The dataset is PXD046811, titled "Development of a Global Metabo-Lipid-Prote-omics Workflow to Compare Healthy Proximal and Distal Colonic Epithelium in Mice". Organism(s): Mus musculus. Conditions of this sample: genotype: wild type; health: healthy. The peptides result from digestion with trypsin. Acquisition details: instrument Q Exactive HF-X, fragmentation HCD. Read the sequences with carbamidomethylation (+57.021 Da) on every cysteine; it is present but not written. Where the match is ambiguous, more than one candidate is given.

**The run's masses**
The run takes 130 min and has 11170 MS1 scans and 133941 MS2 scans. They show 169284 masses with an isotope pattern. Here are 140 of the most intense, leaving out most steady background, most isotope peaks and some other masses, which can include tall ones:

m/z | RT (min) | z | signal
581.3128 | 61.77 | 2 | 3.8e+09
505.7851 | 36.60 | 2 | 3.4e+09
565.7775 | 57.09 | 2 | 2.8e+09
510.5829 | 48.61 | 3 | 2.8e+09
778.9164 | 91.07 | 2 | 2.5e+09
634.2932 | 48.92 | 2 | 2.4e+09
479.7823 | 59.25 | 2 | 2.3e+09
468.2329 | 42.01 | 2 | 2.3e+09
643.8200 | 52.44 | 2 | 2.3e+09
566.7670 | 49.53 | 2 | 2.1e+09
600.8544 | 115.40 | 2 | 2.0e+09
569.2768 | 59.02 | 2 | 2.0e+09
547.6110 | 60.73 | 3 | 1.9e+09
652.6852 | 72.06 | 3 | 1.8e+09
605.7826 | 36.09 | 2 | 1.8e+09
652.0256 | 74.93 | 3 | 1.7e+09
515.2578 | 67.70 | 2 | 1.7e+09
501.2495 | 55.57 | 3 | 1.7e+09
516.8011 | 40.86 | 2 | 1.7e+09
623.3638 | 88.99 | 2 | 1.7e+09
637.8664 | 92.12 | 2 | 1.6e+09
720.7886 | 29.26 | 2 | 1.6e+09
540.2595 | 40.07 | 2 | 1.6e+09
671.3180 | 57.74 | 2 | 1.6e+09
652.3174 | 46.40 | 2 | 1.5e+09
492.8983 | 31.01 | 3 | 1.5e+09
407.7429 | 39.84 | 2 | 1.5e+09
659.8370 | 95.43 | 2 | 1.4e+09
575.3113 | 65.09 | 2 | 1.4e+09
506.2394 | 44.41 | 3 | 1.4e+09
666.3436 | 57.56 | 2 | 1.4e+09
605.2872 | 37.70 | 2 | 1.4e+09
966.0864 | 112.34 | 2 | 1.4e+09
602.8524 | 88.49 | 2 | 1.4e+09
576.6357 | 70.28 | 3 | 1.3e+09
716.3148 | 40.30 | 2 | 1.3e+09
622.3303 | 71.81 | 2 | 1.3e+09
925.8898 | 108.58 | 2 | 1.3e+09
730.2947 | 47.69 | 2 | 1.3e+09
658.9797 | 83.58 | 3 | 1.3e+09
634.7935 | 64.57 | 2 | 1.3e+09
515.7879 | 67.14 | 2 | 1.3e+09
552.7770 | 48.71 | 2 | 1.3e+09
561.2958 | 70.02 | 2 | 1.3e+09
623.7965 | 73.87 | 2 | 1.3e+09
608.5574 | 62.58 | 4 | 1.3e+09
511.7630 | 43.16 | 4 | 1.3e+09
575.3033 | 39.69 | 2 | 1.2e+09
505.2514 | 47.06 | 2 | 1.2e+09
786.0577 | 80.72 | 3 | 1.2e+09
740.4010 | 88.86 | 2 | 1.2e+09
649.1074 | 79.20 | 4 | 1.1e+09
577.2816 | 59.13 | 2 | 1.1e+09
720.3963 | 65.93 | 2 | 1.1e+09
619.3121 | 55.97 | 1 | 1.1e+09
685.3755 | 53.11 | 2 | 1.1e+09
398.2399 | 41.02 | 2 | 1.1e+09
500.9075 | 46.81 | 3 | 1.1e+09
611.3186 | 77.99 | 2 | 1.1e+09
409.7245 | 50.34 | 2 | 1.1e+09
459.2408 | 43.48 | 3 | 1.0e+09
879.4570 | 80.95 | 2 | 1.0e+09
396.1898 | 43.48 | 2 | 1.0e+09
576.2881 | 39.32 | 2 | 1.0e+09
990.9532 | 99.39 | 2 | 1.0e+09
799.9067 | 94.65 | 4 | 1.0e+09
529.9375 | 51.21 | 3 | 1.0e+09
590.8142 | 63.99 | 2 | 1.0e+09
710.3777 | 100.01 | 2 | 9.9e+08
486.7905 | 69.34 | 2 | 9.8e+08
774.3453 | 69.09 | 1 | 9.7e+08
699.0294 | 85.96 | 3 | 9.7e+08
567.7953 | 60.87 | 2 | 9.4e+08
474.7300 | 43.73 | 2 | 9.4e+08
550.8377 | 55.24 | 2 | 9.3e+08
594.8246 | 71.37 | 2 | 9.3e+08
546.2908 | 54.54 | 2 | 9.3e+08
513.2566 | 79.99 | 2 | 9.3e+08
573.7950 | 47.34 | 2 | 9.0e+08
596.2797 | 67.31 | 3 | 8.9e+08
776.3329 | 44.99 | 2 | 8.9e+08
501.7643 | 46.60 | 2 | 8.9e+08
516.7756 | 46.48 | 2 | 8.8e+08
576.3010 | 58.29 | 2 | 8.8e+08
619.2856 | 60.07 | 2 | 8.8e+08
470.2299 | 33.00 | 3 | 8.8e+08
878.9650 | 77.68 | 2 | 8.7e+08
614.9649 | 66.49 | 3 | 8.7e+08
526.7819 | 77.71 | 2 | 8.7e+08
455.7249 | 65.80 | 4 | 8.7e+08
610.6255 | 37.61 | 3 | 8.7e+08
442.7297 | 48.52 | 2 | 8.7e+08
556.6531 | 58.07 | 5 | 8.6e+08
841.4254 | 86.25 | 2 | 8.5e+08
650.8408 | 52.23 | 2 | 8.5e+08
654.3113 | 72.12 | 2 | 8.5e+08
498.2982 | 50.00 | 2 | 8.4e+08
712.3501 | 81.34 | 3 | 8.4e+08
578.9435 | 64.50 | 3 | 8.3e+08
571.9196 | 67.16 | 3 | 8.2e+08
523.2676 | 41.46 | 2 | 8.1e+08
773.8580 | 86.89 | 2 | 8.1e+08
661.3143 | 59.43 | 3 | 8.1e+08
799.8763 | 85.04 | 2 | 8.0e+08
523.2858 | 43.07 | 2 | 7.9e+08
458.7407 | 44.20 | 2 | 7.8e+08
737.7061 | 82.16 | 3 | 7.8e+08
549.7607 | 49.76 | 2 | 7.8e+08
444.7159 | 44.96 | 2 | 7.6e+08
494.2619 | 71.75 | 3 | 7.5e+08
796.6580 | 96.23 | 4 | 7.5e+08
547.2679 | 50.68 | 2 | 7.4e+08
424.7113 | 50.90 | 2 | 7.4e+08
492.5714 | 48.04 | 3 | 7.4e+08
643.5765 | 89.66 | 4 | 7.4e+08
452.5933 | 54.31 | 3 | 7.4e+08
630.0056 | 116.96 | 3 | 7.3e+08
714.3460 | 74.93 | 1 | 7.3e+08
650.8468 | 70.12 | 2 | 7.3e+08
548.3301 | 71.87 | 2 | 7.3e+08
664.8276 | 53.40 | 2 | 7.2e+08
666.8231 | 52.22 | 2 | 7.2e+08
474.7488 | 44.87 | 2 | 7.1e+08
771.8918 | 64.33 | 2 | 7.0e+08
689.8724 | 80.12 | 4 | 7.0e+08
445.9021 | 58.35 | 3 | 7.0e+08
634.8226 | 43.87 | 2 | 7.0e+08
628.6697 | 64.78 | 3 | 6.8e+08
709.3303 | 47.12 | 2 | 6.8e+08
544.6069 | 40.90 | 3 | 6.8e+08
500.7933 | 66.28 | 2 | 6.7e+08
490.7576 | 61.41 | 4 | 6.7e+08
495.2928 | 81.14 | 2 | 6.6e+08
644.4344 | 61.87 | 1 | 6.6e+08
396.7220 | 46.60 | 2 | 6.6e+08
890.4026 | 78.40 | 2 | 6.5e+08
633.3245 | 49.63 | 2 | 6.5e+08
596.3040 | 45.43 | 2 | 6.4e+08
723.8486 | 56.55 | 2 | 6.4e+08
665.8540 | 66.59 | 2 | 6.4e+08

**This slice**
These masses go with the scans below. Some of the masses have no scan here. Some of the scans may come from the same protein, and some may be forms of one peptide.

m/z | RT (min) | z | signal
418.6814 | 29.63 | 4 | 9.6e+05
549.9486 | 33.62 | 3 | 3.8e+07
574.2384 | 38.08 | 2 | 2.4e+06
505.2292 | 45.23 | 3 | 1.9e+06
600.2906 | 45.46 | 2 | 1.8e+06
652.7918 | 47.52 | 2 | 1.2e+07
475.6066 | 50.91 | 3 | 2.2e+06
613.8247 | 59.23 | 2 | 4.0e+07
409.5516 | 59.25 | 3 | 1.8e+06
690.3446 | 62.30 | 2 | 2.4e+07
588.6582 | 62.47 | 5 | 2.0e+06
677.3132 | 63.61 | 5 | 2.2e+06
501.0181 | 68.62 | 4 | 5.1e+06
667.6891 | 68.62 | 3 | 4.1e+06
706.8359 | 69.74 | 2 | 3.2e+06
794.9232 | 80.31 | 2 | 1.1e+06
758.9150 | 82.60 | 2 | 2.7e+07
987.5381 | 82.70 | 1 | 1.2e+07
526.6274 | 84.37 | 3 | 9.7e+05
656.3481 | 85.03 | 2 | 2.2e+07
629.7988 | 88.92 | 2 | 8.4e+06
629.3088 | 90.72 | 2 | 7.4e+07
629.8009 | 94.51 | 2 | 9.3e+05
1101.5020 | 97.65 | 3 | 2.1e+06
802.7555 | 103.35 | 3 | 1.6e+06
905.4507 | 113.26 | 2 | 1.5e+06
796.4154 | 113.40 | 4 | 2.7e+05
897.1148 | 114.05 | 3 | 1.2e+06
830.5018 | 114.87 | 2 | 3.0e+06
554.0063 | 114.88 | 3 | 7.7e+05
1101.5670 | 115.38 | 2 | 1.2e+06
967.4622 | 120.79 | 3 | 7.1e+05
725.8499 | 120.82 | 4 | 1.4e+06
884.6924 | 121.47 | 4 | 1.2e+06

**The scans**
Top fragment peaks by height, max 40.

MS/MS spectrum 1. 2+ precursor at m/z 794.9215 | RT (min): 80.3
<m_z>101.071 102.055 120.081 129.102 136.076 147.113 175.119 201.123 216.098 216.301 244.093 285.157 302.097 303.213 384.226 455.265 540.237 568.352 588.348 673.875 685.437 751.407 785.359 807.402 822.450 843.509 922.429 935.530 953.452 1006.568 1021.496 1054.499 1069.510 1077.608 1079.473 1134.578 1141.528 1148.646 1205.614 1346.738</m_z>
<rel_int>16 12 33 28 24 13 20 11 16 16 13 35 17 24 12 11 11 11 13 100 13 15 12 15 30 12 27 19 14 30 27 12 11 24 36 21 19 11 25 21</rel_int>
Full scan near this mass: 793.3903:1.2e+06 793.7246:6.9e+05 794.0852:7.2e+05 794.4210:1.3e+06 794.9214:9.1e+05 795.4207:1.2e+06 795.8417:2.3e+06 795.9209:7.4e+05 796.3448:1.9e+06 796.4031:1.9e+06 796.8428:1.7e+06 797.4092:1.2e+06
Assignment: GLNVALVN(deam)GSTGQVMK
Probability correct: 90%
Runners-up: none
Matched peaks: 101.071 is Q immonium, 129.102 is y1-H2O, 147.113 is y1, 285.157 is b3, 384.226 is b4, 455.265 is b5, 568.352 is b6, 807.402 is y8, 822.450 is b9-NH3, 922.429 is y9, 1021.496 is y10, 1134.578 is y11, 1205.614 is y12

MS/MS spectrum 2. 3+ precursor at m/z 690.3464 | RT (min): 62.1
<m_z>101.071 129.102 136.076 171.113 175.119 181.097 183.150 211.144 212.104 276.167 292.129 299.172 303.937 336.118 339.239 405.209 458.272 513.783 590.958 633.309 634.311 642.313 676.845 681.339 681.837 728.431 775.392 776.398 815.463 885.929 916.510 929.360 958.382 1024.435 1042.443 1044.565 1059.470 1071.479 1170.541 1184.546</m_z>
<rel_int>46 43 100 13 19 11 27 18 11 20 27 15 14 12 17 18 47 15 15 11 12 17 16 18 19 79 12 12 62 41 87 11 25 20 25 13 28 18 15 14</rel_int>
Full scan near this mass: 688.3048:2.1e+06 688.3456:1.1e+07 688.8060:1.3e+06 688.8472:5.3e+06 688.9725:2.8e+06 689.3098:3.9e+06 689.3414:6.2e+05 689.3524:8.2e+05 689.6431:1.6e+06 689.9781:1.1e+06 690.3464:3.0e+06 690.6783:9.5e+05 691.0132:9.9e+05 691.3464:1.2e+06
Assignment: LGQPSTTTVILGEHDETDR
Probability correct: 90%
Runners-up: none
Matched peaks: 101.071 is Q immonium, 171.113 is b2, 175.119 is y1, 299.172 is b3, 590.958 is y16+++, 633.309 is y11-H2O++, 642.313 is y11++, 775.392 is b15++, 885.929 is y16++, 958.382 is y8, 1071.479 is y9, 1184.546 is y10
Apparently also in the isolation window: GDYQTSPLLETR, charge 2, m/z 690.34; its peaks: 276.167 is y2, 336.118 is b3, 405.209 is y3, 728.431 is y6, 815.463 is y7, 916.510 is y8, 1044.565 is y9

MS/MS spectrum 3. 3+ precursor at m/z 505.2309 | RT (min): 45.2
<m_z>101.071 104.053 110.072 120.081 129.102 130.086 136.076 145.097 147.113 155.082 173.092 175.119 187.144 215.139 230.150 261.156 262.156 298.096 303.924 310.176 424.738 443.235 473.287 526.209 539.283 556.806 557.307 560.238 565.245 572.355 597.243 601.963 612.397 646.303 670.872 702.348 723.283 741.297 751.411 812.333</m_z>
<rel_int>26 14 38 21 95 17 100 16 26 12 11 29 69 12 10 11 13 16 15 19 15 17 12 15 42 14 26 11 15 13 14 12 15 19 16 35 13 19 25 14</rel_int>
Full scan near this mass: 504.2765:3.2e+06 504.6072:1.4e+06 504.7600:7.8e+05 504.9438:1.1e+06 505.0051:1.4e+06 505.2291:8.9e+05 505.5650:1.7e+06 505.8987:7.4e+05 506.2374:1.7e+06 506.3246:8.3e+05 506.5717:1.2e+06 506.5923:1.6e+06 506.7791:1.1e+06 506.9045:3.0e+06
Assignment: CHLDASGAYTQYK
Probability correct: 99%
Runners-up: none
Matched peaks: 101.071 is Q immonium, 110.072 is H immonium, 129.102 is y1-H2O, 130.086 is y1-NH3, 136.076 is Y immonium, 147.113 is y1, 298.096 is b2, 310.176 is y2, 526.209 is b4, 539.283 is y4, 597.243 is b5, 702.348 is y5, 723.283 is b7-H2O, 741.297 is b7, 812.333 is b8

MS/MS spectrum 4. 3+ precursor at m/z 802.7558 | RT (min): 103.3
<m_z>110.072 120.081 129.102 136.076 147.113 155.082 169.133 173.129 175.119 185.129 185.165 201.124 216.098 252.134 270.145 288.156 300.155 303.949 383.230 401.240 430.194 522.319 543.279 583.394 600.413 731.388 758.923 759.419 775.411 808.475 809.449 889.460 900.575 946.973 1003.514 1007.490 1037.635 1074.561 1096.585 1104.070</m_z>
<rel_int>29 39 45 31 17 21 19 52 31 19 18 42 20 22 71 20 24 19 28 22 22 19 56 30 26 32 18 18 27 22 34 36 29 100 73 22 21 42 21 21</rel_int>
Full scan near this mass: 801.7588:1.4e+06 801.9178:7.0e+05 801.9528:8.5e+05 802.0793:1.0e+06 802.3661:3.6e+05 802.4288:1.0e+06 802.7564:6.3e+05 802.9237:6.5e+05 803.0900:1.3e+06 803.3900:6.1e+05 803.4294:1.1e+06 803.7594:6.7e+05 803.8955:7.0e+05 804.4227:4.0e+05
Assignment: LSSIIDCTGTASYHGFLPVLVR
Probability correct: 99%
Runners-up: none
Matched peaks: 110.072 is H immonium, 120.081 is F immonium, 136.076 is Y immonium, 173.129 is a2, 175.119 is y1, 201.124 is b2, 270.145 is b3-H2O, 288.156 is b3, 383.230 is b4-H2O, 401.240 is b4, 583.394 is y5, 758.923 is y14++, 759.419 is y14++ isotope, 809.449 is y15++, 889.460 is y16++, 900.575 is y8, 946.973 is y17++, 1003.514 is y18++, 1037.635 is y9

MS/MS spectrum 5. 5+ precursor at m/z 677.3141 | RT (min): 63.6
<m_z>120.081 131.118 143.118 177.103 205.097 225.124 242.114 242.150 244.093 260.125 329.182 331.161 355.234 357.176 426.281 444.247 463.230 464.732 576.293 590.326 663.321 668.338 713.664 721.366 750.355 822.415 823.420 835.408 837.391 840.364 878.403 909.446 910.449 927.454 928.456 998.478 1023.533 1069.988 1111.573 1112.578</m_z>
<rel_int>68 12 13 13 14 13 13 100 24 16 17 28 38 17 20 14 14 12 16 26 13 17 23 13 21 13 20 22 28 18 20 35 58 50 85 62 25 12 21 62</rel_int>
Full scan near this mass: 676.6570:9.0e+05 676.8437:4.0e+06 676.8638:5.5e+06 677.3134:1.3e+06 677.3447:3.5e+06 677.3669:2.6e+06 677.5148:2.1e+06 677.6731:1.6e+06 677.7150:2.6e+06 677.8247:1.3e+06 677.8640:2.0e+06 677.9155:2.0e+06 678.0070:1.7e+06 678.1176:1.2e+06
Assignment: FGSPHADQLGFSPSAQPHGHTFNQSSSSQWR
Probability correct: 90%
Runners-up: none
Matched peaks: 120.081 is F immonium, 177.103 is a2, 205.097 is b2, 242.114 is internal GSP, 357.176 is internal DQL, 576.293 is y4, 663.321 is y5, 713.664 is y19+++, 750.355 is y6, 837.391 is y7, 840.364 is b8, 878.403 is y15++, 1069.988 is y19++
Apparently also in the isolation window: TSAALSTMGSAISR, charge 2, m/z 676.84; its peaks: 260.125 is b3, 331.161 is b4, 444.247 is b5, 590.326 is y6, 721.366 is y7, 822.415 is y8, 909.446 is y9

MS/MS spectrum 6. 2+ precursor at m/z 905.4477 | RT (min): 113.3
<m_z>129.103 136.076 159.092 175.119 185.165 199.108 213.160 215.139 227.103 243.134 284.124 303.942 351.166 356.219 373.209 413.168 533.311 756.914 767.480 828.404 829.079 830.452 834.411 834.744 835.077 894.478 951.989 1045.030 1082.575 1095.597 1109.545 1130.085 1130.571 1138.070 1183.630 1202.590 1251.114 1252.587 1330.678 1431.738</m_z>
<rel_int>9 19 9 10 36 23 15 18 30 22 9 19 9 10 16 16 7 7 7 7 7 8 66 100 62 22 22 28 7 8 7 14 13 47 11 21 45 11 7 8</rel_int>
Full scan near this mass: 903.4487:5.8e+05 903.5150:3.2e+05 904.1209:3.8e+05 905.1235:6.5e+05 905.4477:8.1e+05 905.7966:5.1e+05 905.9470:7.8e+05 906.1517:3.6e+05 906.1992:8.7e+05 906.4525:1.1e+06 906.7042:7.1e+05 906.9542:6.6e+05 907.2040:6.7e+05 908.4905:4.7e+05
Assignment: ASGYTFTSYWITWVK
Probability correct: 90%
Runners-up: none
Matched peaks: 129.103 is y1-H2O, 136.076 is Y immonium, 159.092 is W immonium, 533.311 is y4, 1082.575 is y8, 1183.630 is y9, 1330.678 is y10, 1431.738 is y11

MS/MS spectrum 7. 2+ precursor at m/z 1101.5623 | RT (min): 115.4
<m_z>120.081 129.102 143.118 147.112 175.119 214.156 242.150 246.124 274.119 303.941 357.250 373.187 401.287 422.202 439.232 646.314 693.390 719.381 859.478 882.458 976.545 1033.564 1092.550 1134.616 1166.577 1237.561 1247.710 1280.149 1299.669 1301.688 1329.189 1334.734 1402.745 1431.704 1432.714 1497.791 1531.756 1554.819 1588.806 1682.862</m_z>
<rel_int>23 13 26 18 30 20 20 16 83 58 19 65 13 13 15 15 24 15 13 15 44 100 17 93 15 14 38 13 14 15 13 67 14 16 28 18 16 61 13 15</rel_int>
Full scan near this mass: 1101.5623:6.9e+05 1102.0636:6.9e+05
Assignment: SWVFQGYSLTGPSVYELIR
Probability correct: 99%
Runners-up: none
Matched peaks: 120.081 is F immonium, 175.119 is y1, 246.124 is a2, 274.119 is b2, 373.187 is b3, 401.287 is y3, 693.390 is y5, 976.545 is y8, 1033.564 is y9, 1092.550 is precursor-H2O++, 1134.616 is y10, 1247.710 is y11, 1334.734 is y12, 1497.791 is y13, 1554.819 is y14, 1682.862 is y15

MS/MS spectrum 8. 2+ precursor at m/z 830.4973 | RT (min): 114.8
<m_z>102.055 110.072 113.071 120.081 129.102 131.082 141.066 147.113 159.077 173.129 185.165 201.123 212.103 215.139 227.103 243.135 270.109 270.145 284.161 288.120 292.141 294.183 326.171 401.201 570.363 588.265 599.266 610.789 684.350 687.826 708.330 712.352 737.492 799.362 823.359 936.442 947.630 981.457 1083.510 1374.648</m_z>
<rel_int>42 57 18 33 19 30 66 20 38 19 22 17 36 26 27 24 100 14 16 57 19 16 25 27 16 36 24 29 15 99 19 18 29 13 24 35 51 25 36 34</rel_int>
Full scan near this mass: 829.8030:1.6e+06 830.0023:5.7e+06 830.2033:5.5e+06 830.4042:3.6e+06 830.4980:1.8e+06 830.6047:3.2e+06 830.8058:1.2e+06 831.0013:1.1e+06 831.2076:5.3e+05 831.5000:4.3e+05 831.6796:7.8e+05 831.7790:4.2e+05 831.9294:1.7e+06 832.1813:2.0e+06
Assignment: NVNIFKFIIPDIVK
Probability correct: 55%
Runners-up: something unlisted, 45%
Matched peaks: 120.081 is F immonium, 129.102 is y1-H2O, 147.113 is y1
Apparently also in the isolation window: GTELVTSLTSVLHDDKEFPNPEVFDPGHFLDENGNFK, charge 5, m/z 829.80; its peaks: 159.077 is b2, 288.120 is b3, 294.183 is y2, 401.201 is b4, 708.330 is y6, 823.359 is y7, 936.442 is y8, 1083.510 is y9, 1374.648 is y12

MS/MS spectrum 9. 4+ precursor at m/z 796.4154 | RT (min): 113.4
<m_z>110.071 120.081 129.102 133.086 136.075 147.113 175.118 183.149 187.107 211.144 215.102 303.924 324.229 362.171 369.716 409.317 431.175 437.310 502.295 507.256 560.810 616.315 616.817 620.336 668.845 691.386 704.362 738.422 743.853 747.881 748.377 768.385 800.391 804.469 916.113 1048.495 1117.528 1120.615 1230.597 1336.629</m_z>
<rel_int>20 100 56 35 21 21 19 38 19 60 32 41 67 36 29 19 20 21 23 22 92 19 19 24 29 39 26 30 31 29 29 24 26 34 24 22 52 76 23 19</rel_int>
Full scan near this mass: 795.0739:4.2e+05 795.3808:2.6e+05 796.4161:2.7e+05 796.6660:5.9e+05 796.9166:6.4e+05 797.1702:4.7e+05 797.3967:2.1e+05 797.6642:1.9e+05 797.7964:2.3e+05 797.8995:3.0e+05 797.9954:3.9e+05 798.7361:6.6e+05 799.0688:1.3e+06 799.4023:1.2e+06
Assignment: LPLIVEDFVKDSGAGFSASEPDAVHVVLDR
Probability correct: 90%
Runners-up: none
Matched peaks: 110.071 is H immonium, 120.081 is F immonium, 175.118 is y1, 183.149 is a2, 211.144 is b2, 324.229 is b3, 362.171 is internal DFV, 369.716 is y6++, 409.317 is a4, 437.310 is b4, 502.295 is y4, 560.810 is y10++, 616.315 is y11-H2O++, 616.817 is y11-NH3++, 668.845 is y12++, 704.362 is y13++, 738.422 is y6, 747.881 is y14++, 748.377 is y14++ isotope, 916.113 is y26+++, 1120.615 is y10

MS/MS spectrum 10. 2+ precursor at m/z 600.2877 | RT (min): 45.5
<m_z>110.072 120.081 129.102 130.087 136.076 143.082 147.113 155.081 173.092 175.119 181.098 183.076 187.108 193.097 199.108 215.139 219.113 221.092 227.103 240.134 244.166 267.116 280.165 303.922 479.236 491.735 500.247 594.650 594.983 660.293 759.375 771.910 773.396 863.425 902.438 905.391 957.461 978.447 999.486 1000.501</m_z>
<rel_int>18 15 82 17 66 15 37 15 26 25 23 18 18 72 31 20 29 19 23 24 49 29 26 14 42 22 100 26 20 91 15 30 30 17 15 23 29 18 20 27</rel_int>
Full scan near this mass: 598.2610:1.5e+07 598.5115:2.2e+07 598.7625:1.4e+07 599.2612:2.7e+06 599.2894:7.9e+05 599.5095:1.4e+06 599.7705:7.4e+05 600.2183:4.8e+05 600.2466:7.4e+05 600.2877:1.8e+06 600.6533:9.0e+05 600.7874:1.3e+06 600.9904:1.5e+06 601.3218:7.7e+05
Assignment: EAPENWQTPK
Probability correct: 99%
Runners-up: none
Matched peaks: 129.102 is y1-H2O, 130.087 is y1-NH3, 147.113 is y1, 173.092 is a2, 183.076 is b2-H2O, 244.166 is y2, 491.735 is y8-NH3++, 500.247 is y8++, 773.396 is y6, 902.438 is y7, 999.486 is y8

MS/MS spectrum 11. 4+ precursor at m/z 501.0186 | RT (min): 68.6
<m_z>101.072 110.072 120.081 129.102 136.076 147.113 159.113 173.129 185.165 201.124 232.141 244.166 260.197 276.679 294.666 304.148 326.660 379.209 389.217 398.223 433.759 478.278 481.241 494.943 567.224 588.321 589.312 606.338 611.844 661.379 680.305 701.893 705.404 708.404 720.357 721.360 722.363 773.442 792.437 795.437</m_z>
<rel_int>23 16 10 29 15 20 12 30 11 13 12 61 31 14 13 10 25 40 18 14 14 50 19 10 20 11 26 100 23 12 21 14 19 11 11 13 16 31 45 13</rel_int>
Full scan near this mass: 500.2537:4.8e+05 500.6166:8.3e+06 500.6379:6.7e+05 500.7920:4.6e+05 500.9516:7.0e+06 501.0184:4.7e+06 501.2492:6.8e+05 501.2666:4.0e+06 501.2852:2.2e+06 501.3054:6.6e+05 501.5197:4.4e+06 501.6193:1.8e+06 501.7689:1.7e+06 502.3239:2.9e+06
Assignment: CKDYIVALQHPVTTDIK
Probability correct: 90%
Runners-up: none
Matched peaks: 101.072 is Q immonium, 110.072 is H immonium, 129.102 is y1-H2O, 136.076 is Y immonium, 147.113 is y1, 260.197 is y2, 567.224 is b4, 611.844 is y11++, 661.379 is y12++, 680.305 is b5, 773.442 is y7
Apparently also in the isolation window: PSKGPLQSVQVFGR, charge 3, m/z 500.62; its peaks: 232.141 is y2, 379.209 is y3, 478.278 is y4, 606.338 is y5, 705.404 is y6, 708.404 is b7, 792.437 is y7, 795.437 is b8

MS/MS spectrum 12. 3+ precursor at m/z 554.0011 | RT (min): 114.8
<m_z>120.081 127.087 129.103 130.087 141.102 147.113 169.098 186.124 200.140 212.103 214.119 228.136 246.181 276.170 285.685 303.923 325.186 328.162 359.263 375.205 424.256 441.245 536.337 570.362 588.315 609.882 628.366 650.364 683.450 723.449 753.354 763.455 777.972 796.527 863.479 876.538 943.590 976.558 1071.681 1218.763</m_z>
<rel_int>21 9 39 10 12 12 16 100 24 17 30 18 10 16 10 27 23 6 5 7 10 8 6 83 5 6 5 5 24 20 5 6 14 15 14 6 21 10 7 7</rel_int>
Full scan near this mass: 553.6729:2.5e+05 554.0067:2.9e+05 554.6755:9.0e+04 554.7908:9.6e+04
Assignment: NVNIFKFIIPNIVK with an M+1 precursor
Probability correct: 90%
Runners-up: none
Matched peaks: 120.081 is F immonium, 129.103 is y1-H2O, 130.087 is y1-NH3, 147.113 is y1, 186.124 is a2, 200.140 is internal NI-CO, 212.103 is internal PN, 214.119 is b2, 228.136 is internal NI, 246.181 is y2, 276.170 is internal FK, 285.685 is y5++, 325.186 is internal IPN, 328.162 is b3, 359.263 is y3, 375.205 is internal NIF, 424.256 is internal PNIV, 441.245 is b4, 570.362 is y5, 588.315 is b5, 609.882 is y10++, 683.450 is y6, 723.449 is y12++, 796.527 is y7, 863.479 is b7, 943.590 is y8, 976.558 is b8, 1071.681 is y9, 1218.763 is y10

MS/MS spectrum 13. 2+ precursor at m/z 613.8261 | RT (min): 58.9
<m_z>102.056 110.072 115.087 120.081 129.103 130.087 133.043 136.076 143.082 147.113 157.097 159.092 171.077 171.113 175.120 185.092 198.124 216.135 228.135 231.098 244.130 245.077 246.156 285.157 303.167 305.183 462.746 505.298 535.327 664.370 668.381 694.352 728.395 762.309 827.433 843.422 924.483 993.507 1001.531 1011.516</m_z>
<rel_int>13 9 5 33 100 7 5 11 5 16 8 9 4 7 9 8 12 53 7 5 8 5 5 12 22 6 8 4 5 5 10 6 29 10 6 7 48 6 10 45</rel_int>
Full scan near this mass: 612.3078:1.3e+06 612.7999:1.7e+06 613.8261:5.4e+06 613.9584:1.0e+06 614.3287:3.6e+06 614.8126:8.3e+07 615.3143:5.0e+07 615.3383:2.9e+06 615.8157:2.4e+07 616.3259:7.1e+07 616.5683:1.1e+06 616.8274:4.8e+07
Assignment: SKSPYEQFLK
Probability correct: 99%
Runners-up: none
Matched peaks: 102.056 is E immonium, 120.081 is F immonium, 129.103 is y1-H2O, 130.087 is y1-NH3, 136.076 is Y immonium, 147.113 is y1, 157.097 is internal SP-CO, 185.092 is internal SP, 198.124 is b2-H2O, 216.135 is b2, 285.157 is b3-H2O, 303.167 is b3, 462.746 is y7++, 535.327 is y4, 664.370 is y5, 827.433 is y6, 924.483 is y7, 993.507 is y8-H2O, 1011.516 is y8

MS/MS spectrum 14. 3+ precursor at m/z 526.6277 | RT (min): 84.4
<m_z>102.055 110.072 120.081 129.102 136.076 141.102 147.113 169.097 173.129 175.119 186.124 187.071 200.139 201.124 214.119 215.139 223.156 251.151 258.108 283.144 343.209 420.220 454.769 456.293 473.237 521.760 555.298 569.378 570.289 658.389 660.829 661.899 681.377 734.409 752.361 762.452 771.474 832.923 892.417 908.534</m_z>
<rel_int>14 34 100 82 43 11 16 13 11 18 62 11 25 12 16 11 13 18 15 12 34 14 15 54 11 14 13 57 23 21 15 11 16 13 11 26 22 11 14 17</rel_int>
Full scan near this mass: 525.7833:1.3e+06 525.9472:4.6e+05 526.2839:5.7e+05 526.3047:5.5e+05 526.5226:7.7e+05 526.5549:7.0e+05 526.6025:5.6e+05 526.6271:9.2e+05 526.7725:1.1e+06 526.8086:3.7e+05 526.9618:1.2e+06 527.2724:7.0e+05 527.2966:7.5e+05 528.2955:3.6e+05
Assignment: QDHTIVDTVLLAPR
Probability correct: 90%
Runners-up: none
Matched peaks: 110.072 is H immonium, 175.119 is y1, 343.209 is y3, 456.293 is y4, 569.378 is y5, 892.417 is b8-H2O
Apparently also in the isolation window: NTKEPPLSLTIHLTSPVVR, charge 4, m/z 526.31; its peaks: 473.237 is b4, 570.289 is b5, 658.389 is y6, 771.474 is y7, 908.534 is y8

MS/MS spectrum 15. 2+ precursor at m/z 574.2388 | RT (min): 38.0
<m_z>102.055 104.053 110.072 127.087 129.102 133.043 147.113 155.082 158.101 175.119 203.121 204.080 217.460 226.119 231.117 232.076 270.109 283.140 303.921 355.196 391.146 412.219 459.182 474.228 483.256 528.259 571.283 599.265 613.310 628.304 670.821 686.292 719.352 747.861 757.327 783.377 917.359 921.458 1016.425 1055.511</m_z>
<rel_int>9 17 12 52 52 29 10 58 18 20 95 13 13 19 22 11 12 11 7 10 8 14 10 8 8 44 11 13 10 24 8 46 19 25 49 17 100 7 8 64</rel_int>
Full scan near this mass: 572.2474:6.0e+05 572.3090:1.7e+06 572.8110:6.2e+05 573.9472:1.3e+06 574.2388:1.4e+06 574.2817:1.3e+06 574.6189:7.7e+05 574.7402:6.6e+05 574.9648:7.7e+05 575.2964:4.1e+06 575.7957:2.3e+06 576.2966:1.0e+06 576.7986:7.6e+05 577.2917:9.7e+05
Assignment: MVCASTCYR
Probability correct: 99%
Runners-up: none
Matched peaks: 104.053 is M immonium, 133.043 is C(cam) immonium, 175.119 is y1, 203.121 is a2, 231.117 is b2, 391.146 is b3, 459.182 is y7++, 599.265 is y4, 686.292 is y5, 757.327 is y6, 917.359 is y7, 1016.425 is y8

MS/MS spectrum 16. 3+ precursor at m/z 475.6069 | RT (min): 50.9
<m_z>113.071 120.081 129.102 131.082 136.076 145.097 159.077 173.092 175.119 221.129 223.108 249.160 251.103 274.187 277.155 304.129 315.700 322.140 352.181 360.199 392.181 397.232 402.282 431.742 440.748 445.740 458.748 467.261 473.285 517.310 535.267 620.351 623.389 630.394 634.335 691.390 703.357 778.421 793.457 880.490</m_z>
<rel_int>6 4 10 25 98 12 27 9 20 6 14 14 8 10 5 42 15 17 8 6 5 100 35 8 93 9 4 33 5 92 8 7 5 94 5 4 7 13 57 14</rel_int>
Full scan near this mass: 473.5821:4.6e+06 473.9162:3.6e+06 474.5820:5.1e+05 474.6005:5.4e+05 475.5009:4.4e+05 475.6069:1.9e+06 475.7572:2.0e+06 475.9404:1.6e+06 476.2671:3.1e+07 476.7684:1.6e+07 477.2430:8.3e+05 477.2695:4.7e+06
Assignment: KVLPAGGPAVTCVR
Probability correct: 90%
Runners-up: none
Matched peaks: 175.119 is y1, 274.187 is y2, 535.267 is y4, 623.389 is b7, 634.335 is y5

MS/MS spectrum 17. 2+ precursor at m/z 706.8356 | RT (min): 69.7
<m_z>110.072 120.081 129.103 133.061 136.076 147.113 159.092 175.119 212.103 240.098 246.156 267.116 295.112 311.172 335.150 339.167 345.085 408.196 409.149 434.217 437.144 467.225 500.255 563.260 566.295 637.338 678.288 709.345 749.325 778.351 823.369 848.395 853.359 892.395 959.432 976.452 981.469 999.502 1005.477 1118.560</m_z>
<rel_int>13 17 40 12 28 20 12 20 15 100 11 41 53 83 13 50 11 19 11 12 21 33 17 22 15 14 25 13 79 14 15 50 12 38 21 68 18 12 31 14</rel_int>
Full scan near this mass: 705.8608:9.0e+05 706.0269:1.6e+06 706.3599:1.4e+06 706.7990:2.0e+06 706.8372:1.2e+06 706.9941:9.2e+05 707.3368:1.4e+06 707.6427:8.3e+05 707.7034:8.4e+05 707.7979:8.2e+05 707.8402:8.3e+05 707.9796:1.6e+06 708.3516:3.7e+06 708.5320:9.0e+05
Assignment: MYIINNEICSR
Probability correct: 99%
Runners-up: none
Matched peaks: 136.076 is Y immonium, 175.119 is y1, 267.116 is a2, 295.112 is b2, 408.196 is b3, 778.351 is y6, 892.395 is y7, 1005.477 is y8, 1118.560 is y9

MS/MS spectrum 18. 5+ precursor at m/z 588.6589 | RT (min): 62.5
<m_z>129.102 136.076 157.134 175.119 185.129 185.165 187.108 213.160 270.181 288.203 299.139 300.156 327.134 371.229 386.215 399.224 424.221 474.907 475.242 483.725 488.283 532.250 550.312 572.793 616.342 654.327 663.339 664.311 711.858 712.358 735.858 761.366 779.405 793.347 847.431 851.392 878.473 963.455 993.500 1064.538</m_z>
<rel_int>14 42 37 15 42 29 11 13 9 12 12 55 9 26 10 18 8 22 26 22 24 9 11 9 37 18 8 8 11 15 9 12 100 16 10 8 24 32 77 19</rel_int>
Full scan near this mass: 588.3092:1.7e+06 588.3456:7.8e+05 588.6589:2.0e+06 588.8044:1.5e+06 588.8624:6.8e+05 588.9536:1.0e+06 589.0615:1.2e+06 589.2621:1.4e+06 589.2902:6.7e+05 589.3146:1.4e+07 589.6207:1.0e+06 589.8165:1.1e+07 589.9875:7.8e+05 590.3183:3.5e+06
Assignment: VCYYYDGDVGNYYYGQGHPMKPHR
Probability correct: 60%
Runners-up: something unlisted, 40%
Matched peaks: 136.076 is Y immonium, 175.119 is y1, 572.793 is y10++, 654.327 is y11++, 735.858 is y12++

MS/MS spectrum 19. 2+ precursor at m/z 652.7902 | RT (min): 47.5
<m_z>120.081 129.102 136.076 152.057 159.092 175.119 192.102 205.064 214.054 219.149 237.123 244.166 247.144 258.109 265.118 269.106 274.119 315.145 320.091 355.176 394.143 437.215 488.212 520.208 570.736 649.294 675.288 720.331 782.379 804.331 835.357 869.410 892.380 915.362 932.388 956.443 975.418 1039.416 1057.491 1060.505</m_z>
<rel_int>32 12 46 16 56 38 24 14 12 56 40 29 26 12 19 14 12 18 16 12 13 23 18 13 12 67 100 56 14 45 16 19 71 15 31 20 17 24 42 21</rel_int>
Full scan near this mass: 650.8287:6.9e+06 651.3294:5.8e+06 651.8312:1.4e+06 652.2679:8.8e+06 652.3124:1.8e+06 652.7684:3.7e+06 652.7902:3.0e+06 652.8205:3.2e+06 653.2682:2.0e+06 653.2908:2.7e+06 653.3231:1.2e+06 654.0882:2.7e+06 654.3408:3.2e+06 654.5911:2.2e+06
Assignment: VSWQEPQCDR
Probability correct: 90%
Runners-up: none
Matched peaks: 159.092 is W immonium, 175.119 is y1, 355.176 is b3-H2O, 675.288 is y5, 804.331 is y6, 915.362 is y7-NH3, 932.388 is y7
Apparently also in the isolation window: YTM(ox)GDAPDFDR, charge 2, m/z 652.27; its peaks: 265.118 is b2, 437.215 is y3, 649.294 is y5, 720.331 is y6, 835.357 is y7, 892.380 is y8, 1039.416 is y9

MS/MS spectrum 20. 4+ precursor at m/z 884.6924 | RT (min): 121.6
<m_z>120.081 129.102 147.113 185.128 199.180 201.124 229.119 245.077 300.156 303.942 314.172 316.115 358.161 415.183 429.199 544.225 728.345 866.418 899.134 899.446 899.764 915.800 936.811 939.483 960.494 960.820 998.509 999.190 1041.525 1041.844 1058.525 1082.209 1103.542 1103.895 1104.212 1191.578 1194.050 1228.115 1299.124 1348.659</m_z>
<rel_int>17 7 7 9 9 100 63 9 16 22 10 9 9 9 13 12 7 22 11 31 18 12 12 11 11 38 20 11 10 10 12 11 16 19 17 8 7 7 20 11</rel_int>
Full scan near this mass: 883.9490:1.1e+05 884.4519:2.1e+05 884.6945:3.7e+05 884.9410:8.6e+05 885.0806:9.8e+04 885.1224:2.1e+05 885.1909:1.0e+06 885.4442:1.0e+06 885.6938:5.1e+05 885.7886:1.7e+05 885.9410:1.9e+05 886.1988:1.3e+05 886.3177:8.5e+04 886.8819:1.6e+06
Assignment: DLADELALVDVMEDKLKGEM(ox)M(ox)DLQHGSLFLK
Probability correct: 40%
Runners-up: DLADELALVDVM(ox)EDKLKGEMM(ox)DLQHGSLFLK, 25%; DLADELALVDVM(ox)EDKLKGEM(ox)MDLQHGSLFLK, 25%
Matched peaks (best match): 120.081 is F immonium, 129.102 is y1-H2O, 147.113 is y1, 201.124 is a2, 229.119 is b2, 300.156 is b3, 314.172 is internal ELA, 316.115 is internal ADE, 358.161 is internal DEL, 415.183 is b4, 429.199 is internal LADE, 544.225 is b5, 728.345 is b7, 936.811 is y24+++, 1191.578 is y20++

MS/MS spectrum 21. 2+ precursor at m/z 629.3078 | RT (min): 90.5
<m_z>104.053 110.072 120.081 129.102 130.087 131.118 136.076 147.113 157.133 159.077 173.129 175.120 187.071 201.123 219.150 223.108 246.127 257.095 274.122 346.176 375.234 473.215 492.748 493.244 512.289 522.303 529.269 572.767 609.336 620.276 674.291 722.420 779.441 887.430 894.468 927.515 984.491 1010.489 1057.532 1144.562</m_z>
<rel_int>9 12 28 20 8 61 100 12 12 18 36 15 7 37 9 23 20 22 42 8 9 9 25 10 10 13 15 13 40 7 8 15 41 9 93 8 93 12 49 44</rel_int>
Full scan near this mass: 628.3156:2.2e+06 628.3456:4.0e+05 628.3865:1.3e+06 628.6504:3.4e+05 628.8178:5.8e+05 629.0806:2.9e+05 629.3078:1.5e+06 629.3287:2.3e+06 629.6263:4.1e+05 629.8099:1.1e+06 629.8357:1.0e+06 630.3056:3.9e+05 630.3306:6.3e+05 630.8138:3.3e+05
Assignment: ICPNNFFAFK
Probability correct: 99%
Runners-up: none
Matched peaks: 120.081 is F immonium, 129.102 is y1-H2O, 130.087 is y1-NH3, 147.113 is y1, 246.127 is a2, 274.122 is b2, 473.215 is internal PNNF, 492.748 is y8++, 512.289 is y4, 572.767 is y9++, 887.430 is y7, 984.491 is y8

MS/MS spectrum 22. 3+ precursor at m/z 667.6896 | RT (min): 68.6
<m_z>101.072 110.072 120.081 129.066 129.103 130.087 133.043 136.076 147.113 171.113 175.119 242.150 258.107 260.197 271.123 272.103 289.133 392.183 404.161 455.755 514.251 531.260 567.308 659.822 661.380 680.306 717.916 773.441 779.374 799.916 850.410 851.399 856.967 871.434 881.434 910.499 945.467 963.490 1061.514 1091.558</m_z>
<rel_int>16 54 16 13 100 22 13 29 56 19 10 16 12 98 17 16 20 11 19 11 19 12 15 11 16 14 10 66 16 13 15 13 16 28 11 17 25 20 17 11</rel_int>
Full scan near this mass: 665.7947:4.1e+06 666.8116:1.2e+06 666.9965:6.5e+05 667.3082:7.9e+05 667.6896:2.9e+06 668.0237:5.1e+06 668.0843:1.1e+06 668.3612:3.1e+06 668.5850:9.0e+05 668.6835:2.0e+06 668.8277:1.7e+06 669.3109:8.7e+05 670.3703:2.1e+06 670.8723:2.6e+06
Same neutral mass as scan 11, at another charge and at about the same time. Shared peaks include scan 11's b5, y1, y2, y7 and y12++.
Assignment: CKDYIVALQHPVTTDIK
Probability correct: 99%
Runners-up: none
Matched peaks: 101.072 is Q immonium, 110.072 is H immonium, 129.103 is y1-H2O, 130.087 is y1-NH3, 133.043 is a1, 136.076 is Y immonium, 147.113 is y1, 171.113 is internal VA, 242.150 is internal LQ, 260.197 is y2, 271.123 is b2-H2O, 272.103 is b2-NH3, 289.133 is b2, 392.183 is internal DYI, 404.161 is b3, 455.755 is y8++, 514.251 is internal PVTTD, 661.380 is y12++, 680.306 is b5, 717.916 is y13++, 773.441 is y7, 779.374 is b6, 850.410 is b7, 856.967 is y15++, 871.434 is b15++, 910.499 is y8, 963.490 is b8, 1091.558 is b9

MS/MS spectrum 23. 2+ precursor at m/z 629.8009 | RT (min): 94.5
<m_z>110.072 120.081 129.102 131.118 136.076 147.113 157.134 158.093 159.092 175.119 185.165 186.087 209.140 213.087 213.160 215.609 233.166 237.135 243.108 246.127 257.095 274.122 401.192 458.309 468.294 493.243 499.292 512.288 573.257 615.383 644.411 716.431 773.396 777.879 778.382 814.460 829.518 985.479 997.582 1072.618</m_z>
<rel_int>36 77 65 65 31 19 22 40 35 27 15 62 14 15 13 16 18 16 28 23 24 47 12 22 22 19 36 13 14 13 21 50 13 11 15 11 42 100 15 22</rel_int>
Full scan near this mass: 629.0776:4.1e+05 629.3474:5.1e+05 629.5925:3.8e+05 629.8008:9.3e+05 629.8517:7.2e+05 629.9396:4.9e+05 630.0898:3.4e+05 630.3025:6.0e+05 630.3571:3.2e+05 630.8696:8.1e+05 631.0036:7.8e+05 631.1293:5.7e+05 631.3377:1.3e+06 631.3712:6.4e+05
Compared with scan 21, the neutral mass is about 0.99 Da heavier. Shared peaks include that scan's b2, y1 and y4. Shifted by that mass, divided by the ion's charge: scan 21's y8 to 985.479, y8++ to 493.243, y9++ to 573.257.
Assignment: ICPN(deam)NFFAFK
Probability correct: 95%
Runners-up: none
Matched peaks: 120.081 is F immonium, 129.102 is y1-H2O, 147.113 is y1, 246.127 is a2, 274.122 is b2, 493.243 is y8++, 512.288 is y4, 573.257 is y9++, 773.396 is y6, 985.479 is y8

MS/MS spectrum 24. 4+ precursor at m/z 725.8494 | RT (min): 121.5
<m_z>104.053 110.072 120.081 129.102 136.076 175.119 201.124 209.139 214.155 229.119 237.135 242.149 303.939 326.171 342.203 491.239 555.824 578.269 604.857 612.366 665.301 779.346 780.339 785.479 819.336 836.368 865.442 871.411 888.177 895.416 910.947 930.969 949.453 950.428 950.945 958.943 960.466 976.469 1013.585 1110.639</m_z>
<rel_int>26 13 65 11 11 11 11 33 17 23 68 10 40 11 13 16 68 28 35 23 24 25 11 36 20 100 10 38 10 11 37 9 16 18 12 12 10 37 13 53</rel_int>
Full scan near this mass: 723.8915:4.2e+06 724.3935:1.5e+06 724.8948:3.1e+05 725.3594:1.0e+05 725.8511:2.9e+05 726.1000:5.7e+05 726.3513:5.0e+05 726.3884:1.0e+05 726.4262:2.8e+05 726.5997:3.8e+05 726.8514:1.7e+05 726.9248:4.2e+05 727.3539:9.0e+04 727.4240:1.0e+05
Assignment: HVPFDQFIQLVAHAGCMIGNSSCGVR
Probability correct: 90%
Runners-up: none
Matched peaks: 104.053 is M immonium, 110.072 is H immonium, 120.081 is F immonium, 175.119 is y1, 209.139 is a2, 214.155 is internal IQ-CO, 237.135 is b2, 242.149 is internal IQ, 491.239 is y4, 578.269 is y5, 665.301 is y6, 779.346 is y7, 819.336 is y8-NH3, 836.368 is y8, 871.411 is b7, 910.947 is b16++, 949.453 is y9, 950.428 is y18-NH3++, 958.943 is y18++, 976.469 is b17++

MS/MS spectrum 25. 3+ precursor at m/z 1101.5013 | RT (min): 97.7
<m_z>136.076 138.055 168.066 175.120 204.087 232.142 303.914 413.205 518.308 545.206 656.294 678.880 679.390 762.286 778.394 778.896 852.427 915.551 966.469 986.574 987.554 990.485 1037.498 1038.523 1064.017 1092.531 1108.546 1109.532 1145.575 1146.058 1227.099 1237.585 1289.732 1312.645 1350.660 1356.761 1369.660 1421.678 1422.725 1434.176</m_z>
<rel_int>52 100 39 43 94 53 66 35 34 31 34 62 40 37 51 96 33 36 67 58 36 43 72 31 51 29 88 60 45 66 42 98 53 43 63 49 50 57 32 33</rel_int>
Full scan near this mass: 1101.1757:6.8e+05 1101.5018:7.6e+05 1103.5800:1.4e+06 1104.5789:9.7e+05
Assignment: no reliable match

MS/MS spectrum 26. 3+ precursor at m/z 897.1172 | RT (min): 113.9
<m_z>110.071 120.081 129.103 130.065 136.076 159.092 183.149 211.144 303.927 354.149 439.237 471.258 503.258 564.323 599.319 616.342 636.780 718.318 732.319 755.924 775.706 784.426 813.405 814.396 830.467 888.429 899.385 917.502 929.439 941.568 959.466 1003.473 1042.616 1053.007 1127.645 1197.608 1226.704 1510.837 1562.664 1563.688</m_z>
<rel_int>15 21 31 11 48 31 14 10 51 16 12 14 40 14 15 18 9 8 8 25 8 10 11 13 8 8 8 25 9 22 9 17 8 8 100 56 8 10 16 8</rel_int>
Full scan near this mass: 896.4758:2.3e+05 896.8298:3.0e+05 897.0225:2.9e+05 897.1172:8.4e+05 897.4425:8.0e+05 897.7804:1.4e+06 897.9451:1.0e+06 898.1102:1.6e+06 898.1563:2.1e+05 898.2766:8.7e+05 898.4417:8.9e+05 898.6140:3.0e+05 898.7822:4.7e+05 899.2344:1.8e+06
Assignment: SCHTGLGWSAGWYVPLSTLLPSGSR
Probability correct: 90%
Runners-up: none
Matched peaks: 110.071 is H immonium, 136.076 is Y immonium, 159.092 is W immonium, 183.149 is internal PL-CO, 211.144 is internal PL, 503.258 is y5, 564.323 is y11++, 599.319 is y6-NH3, 616.342 is y6, 732.319 is b13++, 830.467 is y8, 899.385 is b8, 917.502 is y9, 1127.645 is y11, 1226.704 is y12, 1562.664 is b14

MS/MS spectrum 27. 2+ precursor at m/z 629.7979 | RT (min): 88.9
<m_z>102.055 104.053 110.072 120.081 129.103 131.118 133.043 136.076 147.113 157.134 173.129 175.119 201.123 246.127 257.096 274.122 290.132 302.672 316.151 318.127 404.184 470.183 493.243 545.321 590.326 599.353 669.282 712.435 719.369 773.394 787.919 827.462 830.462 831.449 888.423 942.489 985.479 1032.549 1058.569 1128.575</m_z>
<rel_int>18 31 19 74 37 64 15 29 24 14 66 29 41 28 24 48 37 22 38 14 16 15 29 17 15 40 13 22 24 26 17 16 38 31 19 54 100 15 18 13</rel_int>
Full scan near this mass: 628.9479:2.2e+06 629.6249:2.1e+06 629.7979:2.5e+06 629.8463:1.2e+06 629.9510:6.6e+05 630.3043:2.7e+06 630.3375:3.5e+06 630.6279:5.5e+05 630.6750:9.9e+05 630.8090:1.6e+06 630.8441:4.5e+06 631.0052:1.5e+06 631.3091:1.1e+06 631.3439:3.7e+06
Same precursor as scan 23, but 6 min earlier. Recurring here: that scan's b2, y1, y6, y8 and y8++.
Assignment: ICPN(deam)NFFAFK
Probability correct: 65%
Runners-up: something unlisted, 35%
Matched peaks: 120.081 is F immonium, 129.103 is y1-H2O, 133.043 is C(cam) immonium, 147.113 is y1, 246.127 is a2, 274.122 is b2, 493.243 is y8++, 773.394 is y6, 888.423 is y7, 985.479 is y8

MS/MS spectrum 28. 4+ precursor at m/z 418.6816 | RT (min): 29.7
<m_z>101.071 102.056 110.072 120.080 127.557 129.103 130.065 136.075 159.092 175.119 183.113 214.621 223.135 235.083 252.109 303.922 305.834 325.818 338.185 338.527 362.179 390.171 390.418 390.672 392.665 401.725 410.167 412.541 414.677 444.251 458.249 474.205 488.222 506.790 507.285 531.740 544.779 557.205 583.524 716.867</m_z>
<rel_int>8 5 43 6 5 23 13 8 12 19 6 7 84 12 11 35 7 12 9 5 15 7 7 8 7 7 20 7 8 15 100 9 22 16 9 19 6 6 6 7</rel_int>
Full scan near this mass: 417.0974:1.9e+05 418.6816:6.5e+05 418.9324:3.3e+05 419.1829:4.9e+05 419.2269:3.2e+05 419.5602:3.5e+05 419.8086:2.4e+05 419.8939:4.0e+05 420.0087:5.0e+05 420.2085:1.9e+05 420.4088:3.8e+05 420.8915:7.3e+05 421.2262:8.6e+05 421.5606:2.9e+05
Assignment: NHDGWSHDYDNRR
Probability correct: 99%
Runners-up: none
Matched peaks: 110.072 is H immonium, 136.075 is Y immonium, 159.092 is W immonium, 175.119 is y1, 214.621 is y3-NH3++, 223.135 is y3++, 235.083 is b2-NH3, 252.109 is b2, 325.818 is y7+++, 362.179 is y5++, 390.171 is y12++++, 474.205 is y11+++, 488.222 is y7++, 531.740 is y8++

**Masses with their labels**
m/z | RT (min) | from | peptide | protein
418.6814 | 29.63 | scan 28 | NHDGWSHDYDNRR | Rbm7
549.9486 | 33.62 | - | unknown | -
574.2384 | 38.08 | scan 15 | MVCASTCYR | Sars2
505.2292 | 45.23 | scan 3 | CHLDASGAYTQYK | Itgb4
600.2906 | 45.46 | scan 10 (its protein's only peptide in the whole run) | EAPENWQTPK | Aurkaip1 (rests on one peptide)
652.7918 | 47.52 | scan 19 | VSWQEPQCDR | Itgb4
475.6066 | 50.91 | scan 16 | KVLPAGGPAVTCVR | Inhca
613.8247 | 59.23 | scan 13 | SKSPYEQFLK | Fam3d
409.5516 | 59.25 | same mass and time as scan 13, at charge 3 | SKSPYEQFLK | Fam3d
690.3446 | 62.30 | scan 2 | LGQPSTTTVILGEHDETDR | Itgb4
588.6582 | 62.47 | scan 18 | VCYYYDGDVGNYYYGQGHPMKPHR (uncertain) | Hdac1, if the peptide is right
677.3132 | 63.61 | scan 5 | FGSPHADQLGFSPSAQPHGHTFNQSSSSQWR | Rbm7
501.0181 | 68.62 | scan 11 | CKDYIVALQHPVTTDIK | Gne
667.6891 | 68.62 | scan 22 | CKDYIVALQHPVTTDIK | Gne
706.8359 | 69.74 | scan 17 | MYIINNEICSR | Mfap5
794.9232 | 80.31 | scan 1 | GLNVALVN(deam)GSTGQVMK | Fam3d
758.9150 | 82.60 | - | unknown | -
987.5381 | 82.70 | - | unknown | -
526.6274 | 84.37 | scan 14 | QDHTIVDTVLLAPR | Itgb4
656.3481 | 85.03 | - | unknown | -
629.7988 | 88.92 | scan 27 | ICPN(deam)NFFAFK (uncertain) | Fam3d, if the peptide is right
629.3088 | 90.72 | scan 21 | ICPNNFFAFK | Fam3d
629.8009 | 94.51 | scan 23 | ICPN(deam)NFFAFK | Fam3d
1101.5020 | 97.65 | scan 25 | unknown | -
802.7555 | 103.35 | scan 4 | LSSIIDCTGTASYHGFLPVLVR | Huwe1
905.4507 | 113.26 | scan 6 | ASGYTFTSYWITWVK | a variant or close relative of Ighv1-74
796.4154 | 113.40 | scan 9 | LPLIVEDFVKDSGAGFSASEPDAVHVVLDR | Gatd1
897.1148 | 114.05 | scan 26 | SCHTGLGWSAGWYVPLSTLLPSGSR | Inhca
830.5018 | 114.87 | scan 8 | NVNIFKFIIPDIVK (uncertain) | Ldha (or a close relative), if the peptide is right
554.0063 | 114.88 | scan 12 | NVNIFKFIIPNIVK with an M+1 precursor | -
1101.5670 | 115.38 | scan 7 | SWVFQGYSLTGPSVYELIR | Gatd1
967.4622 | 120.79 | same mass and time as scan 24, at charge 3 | HVPFDQFIQLVAHAGCMIGNSSCGVR | Gne
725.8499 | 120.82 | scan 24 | HVPFDQFIQLVAHAGCMIGNSSCGVR | Gne
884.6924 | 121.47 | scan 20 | DLADELALVDVMEDKLKGEM(ox)M(ox)DLQHGSLFLK (site uncertain) | Ldha

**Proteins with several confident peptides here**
- Scans 1, 13, 21 and 23: 3 peptides of Protein FAM3D (Fam3d, P97805). These scans cover residues 59-68, 99-114 and 188-197 of its 223 residues. Scan 27 may belong here too.
- Scans 2, 3, 14 and 19: 4 peptides of Integrin beta-4 (Itgb4, A2A863). These scans cover residues 289-301, 881-894, 1094-1112 and 1542-1551 of its 1818 residues.
- Scans 5 and 28: 2 peptides of RNA-binding protein 7 (Rbm7, Q9CQT2). These scans cover residues 160-190 and 240-252 of its 265 residues.
- Scans 7 and 9: 2 peptides of Glutamine amidotransferase-like class 1 domain-containing protein 1 (Gatd1, Q8BFQ8). These scans cover residues 140-158 and 165-194 of its 220 residues.
- Scans 11, 22 and 24: 2 peptides of Bifunctional UDP-N-acetylglucosamine 2-epimerase/N-acetylmannosamine kinase (Gne, Q91WG8). These scans cover residues 211-227 and 281-306 of its 722 residues.
- Scans 16 and 26: 2 peptides of Inhibitor of carbonic anhydrase (Inhca, Q9DBD0). These scans cover residues 47-60 and 136-160 of its 700 residues.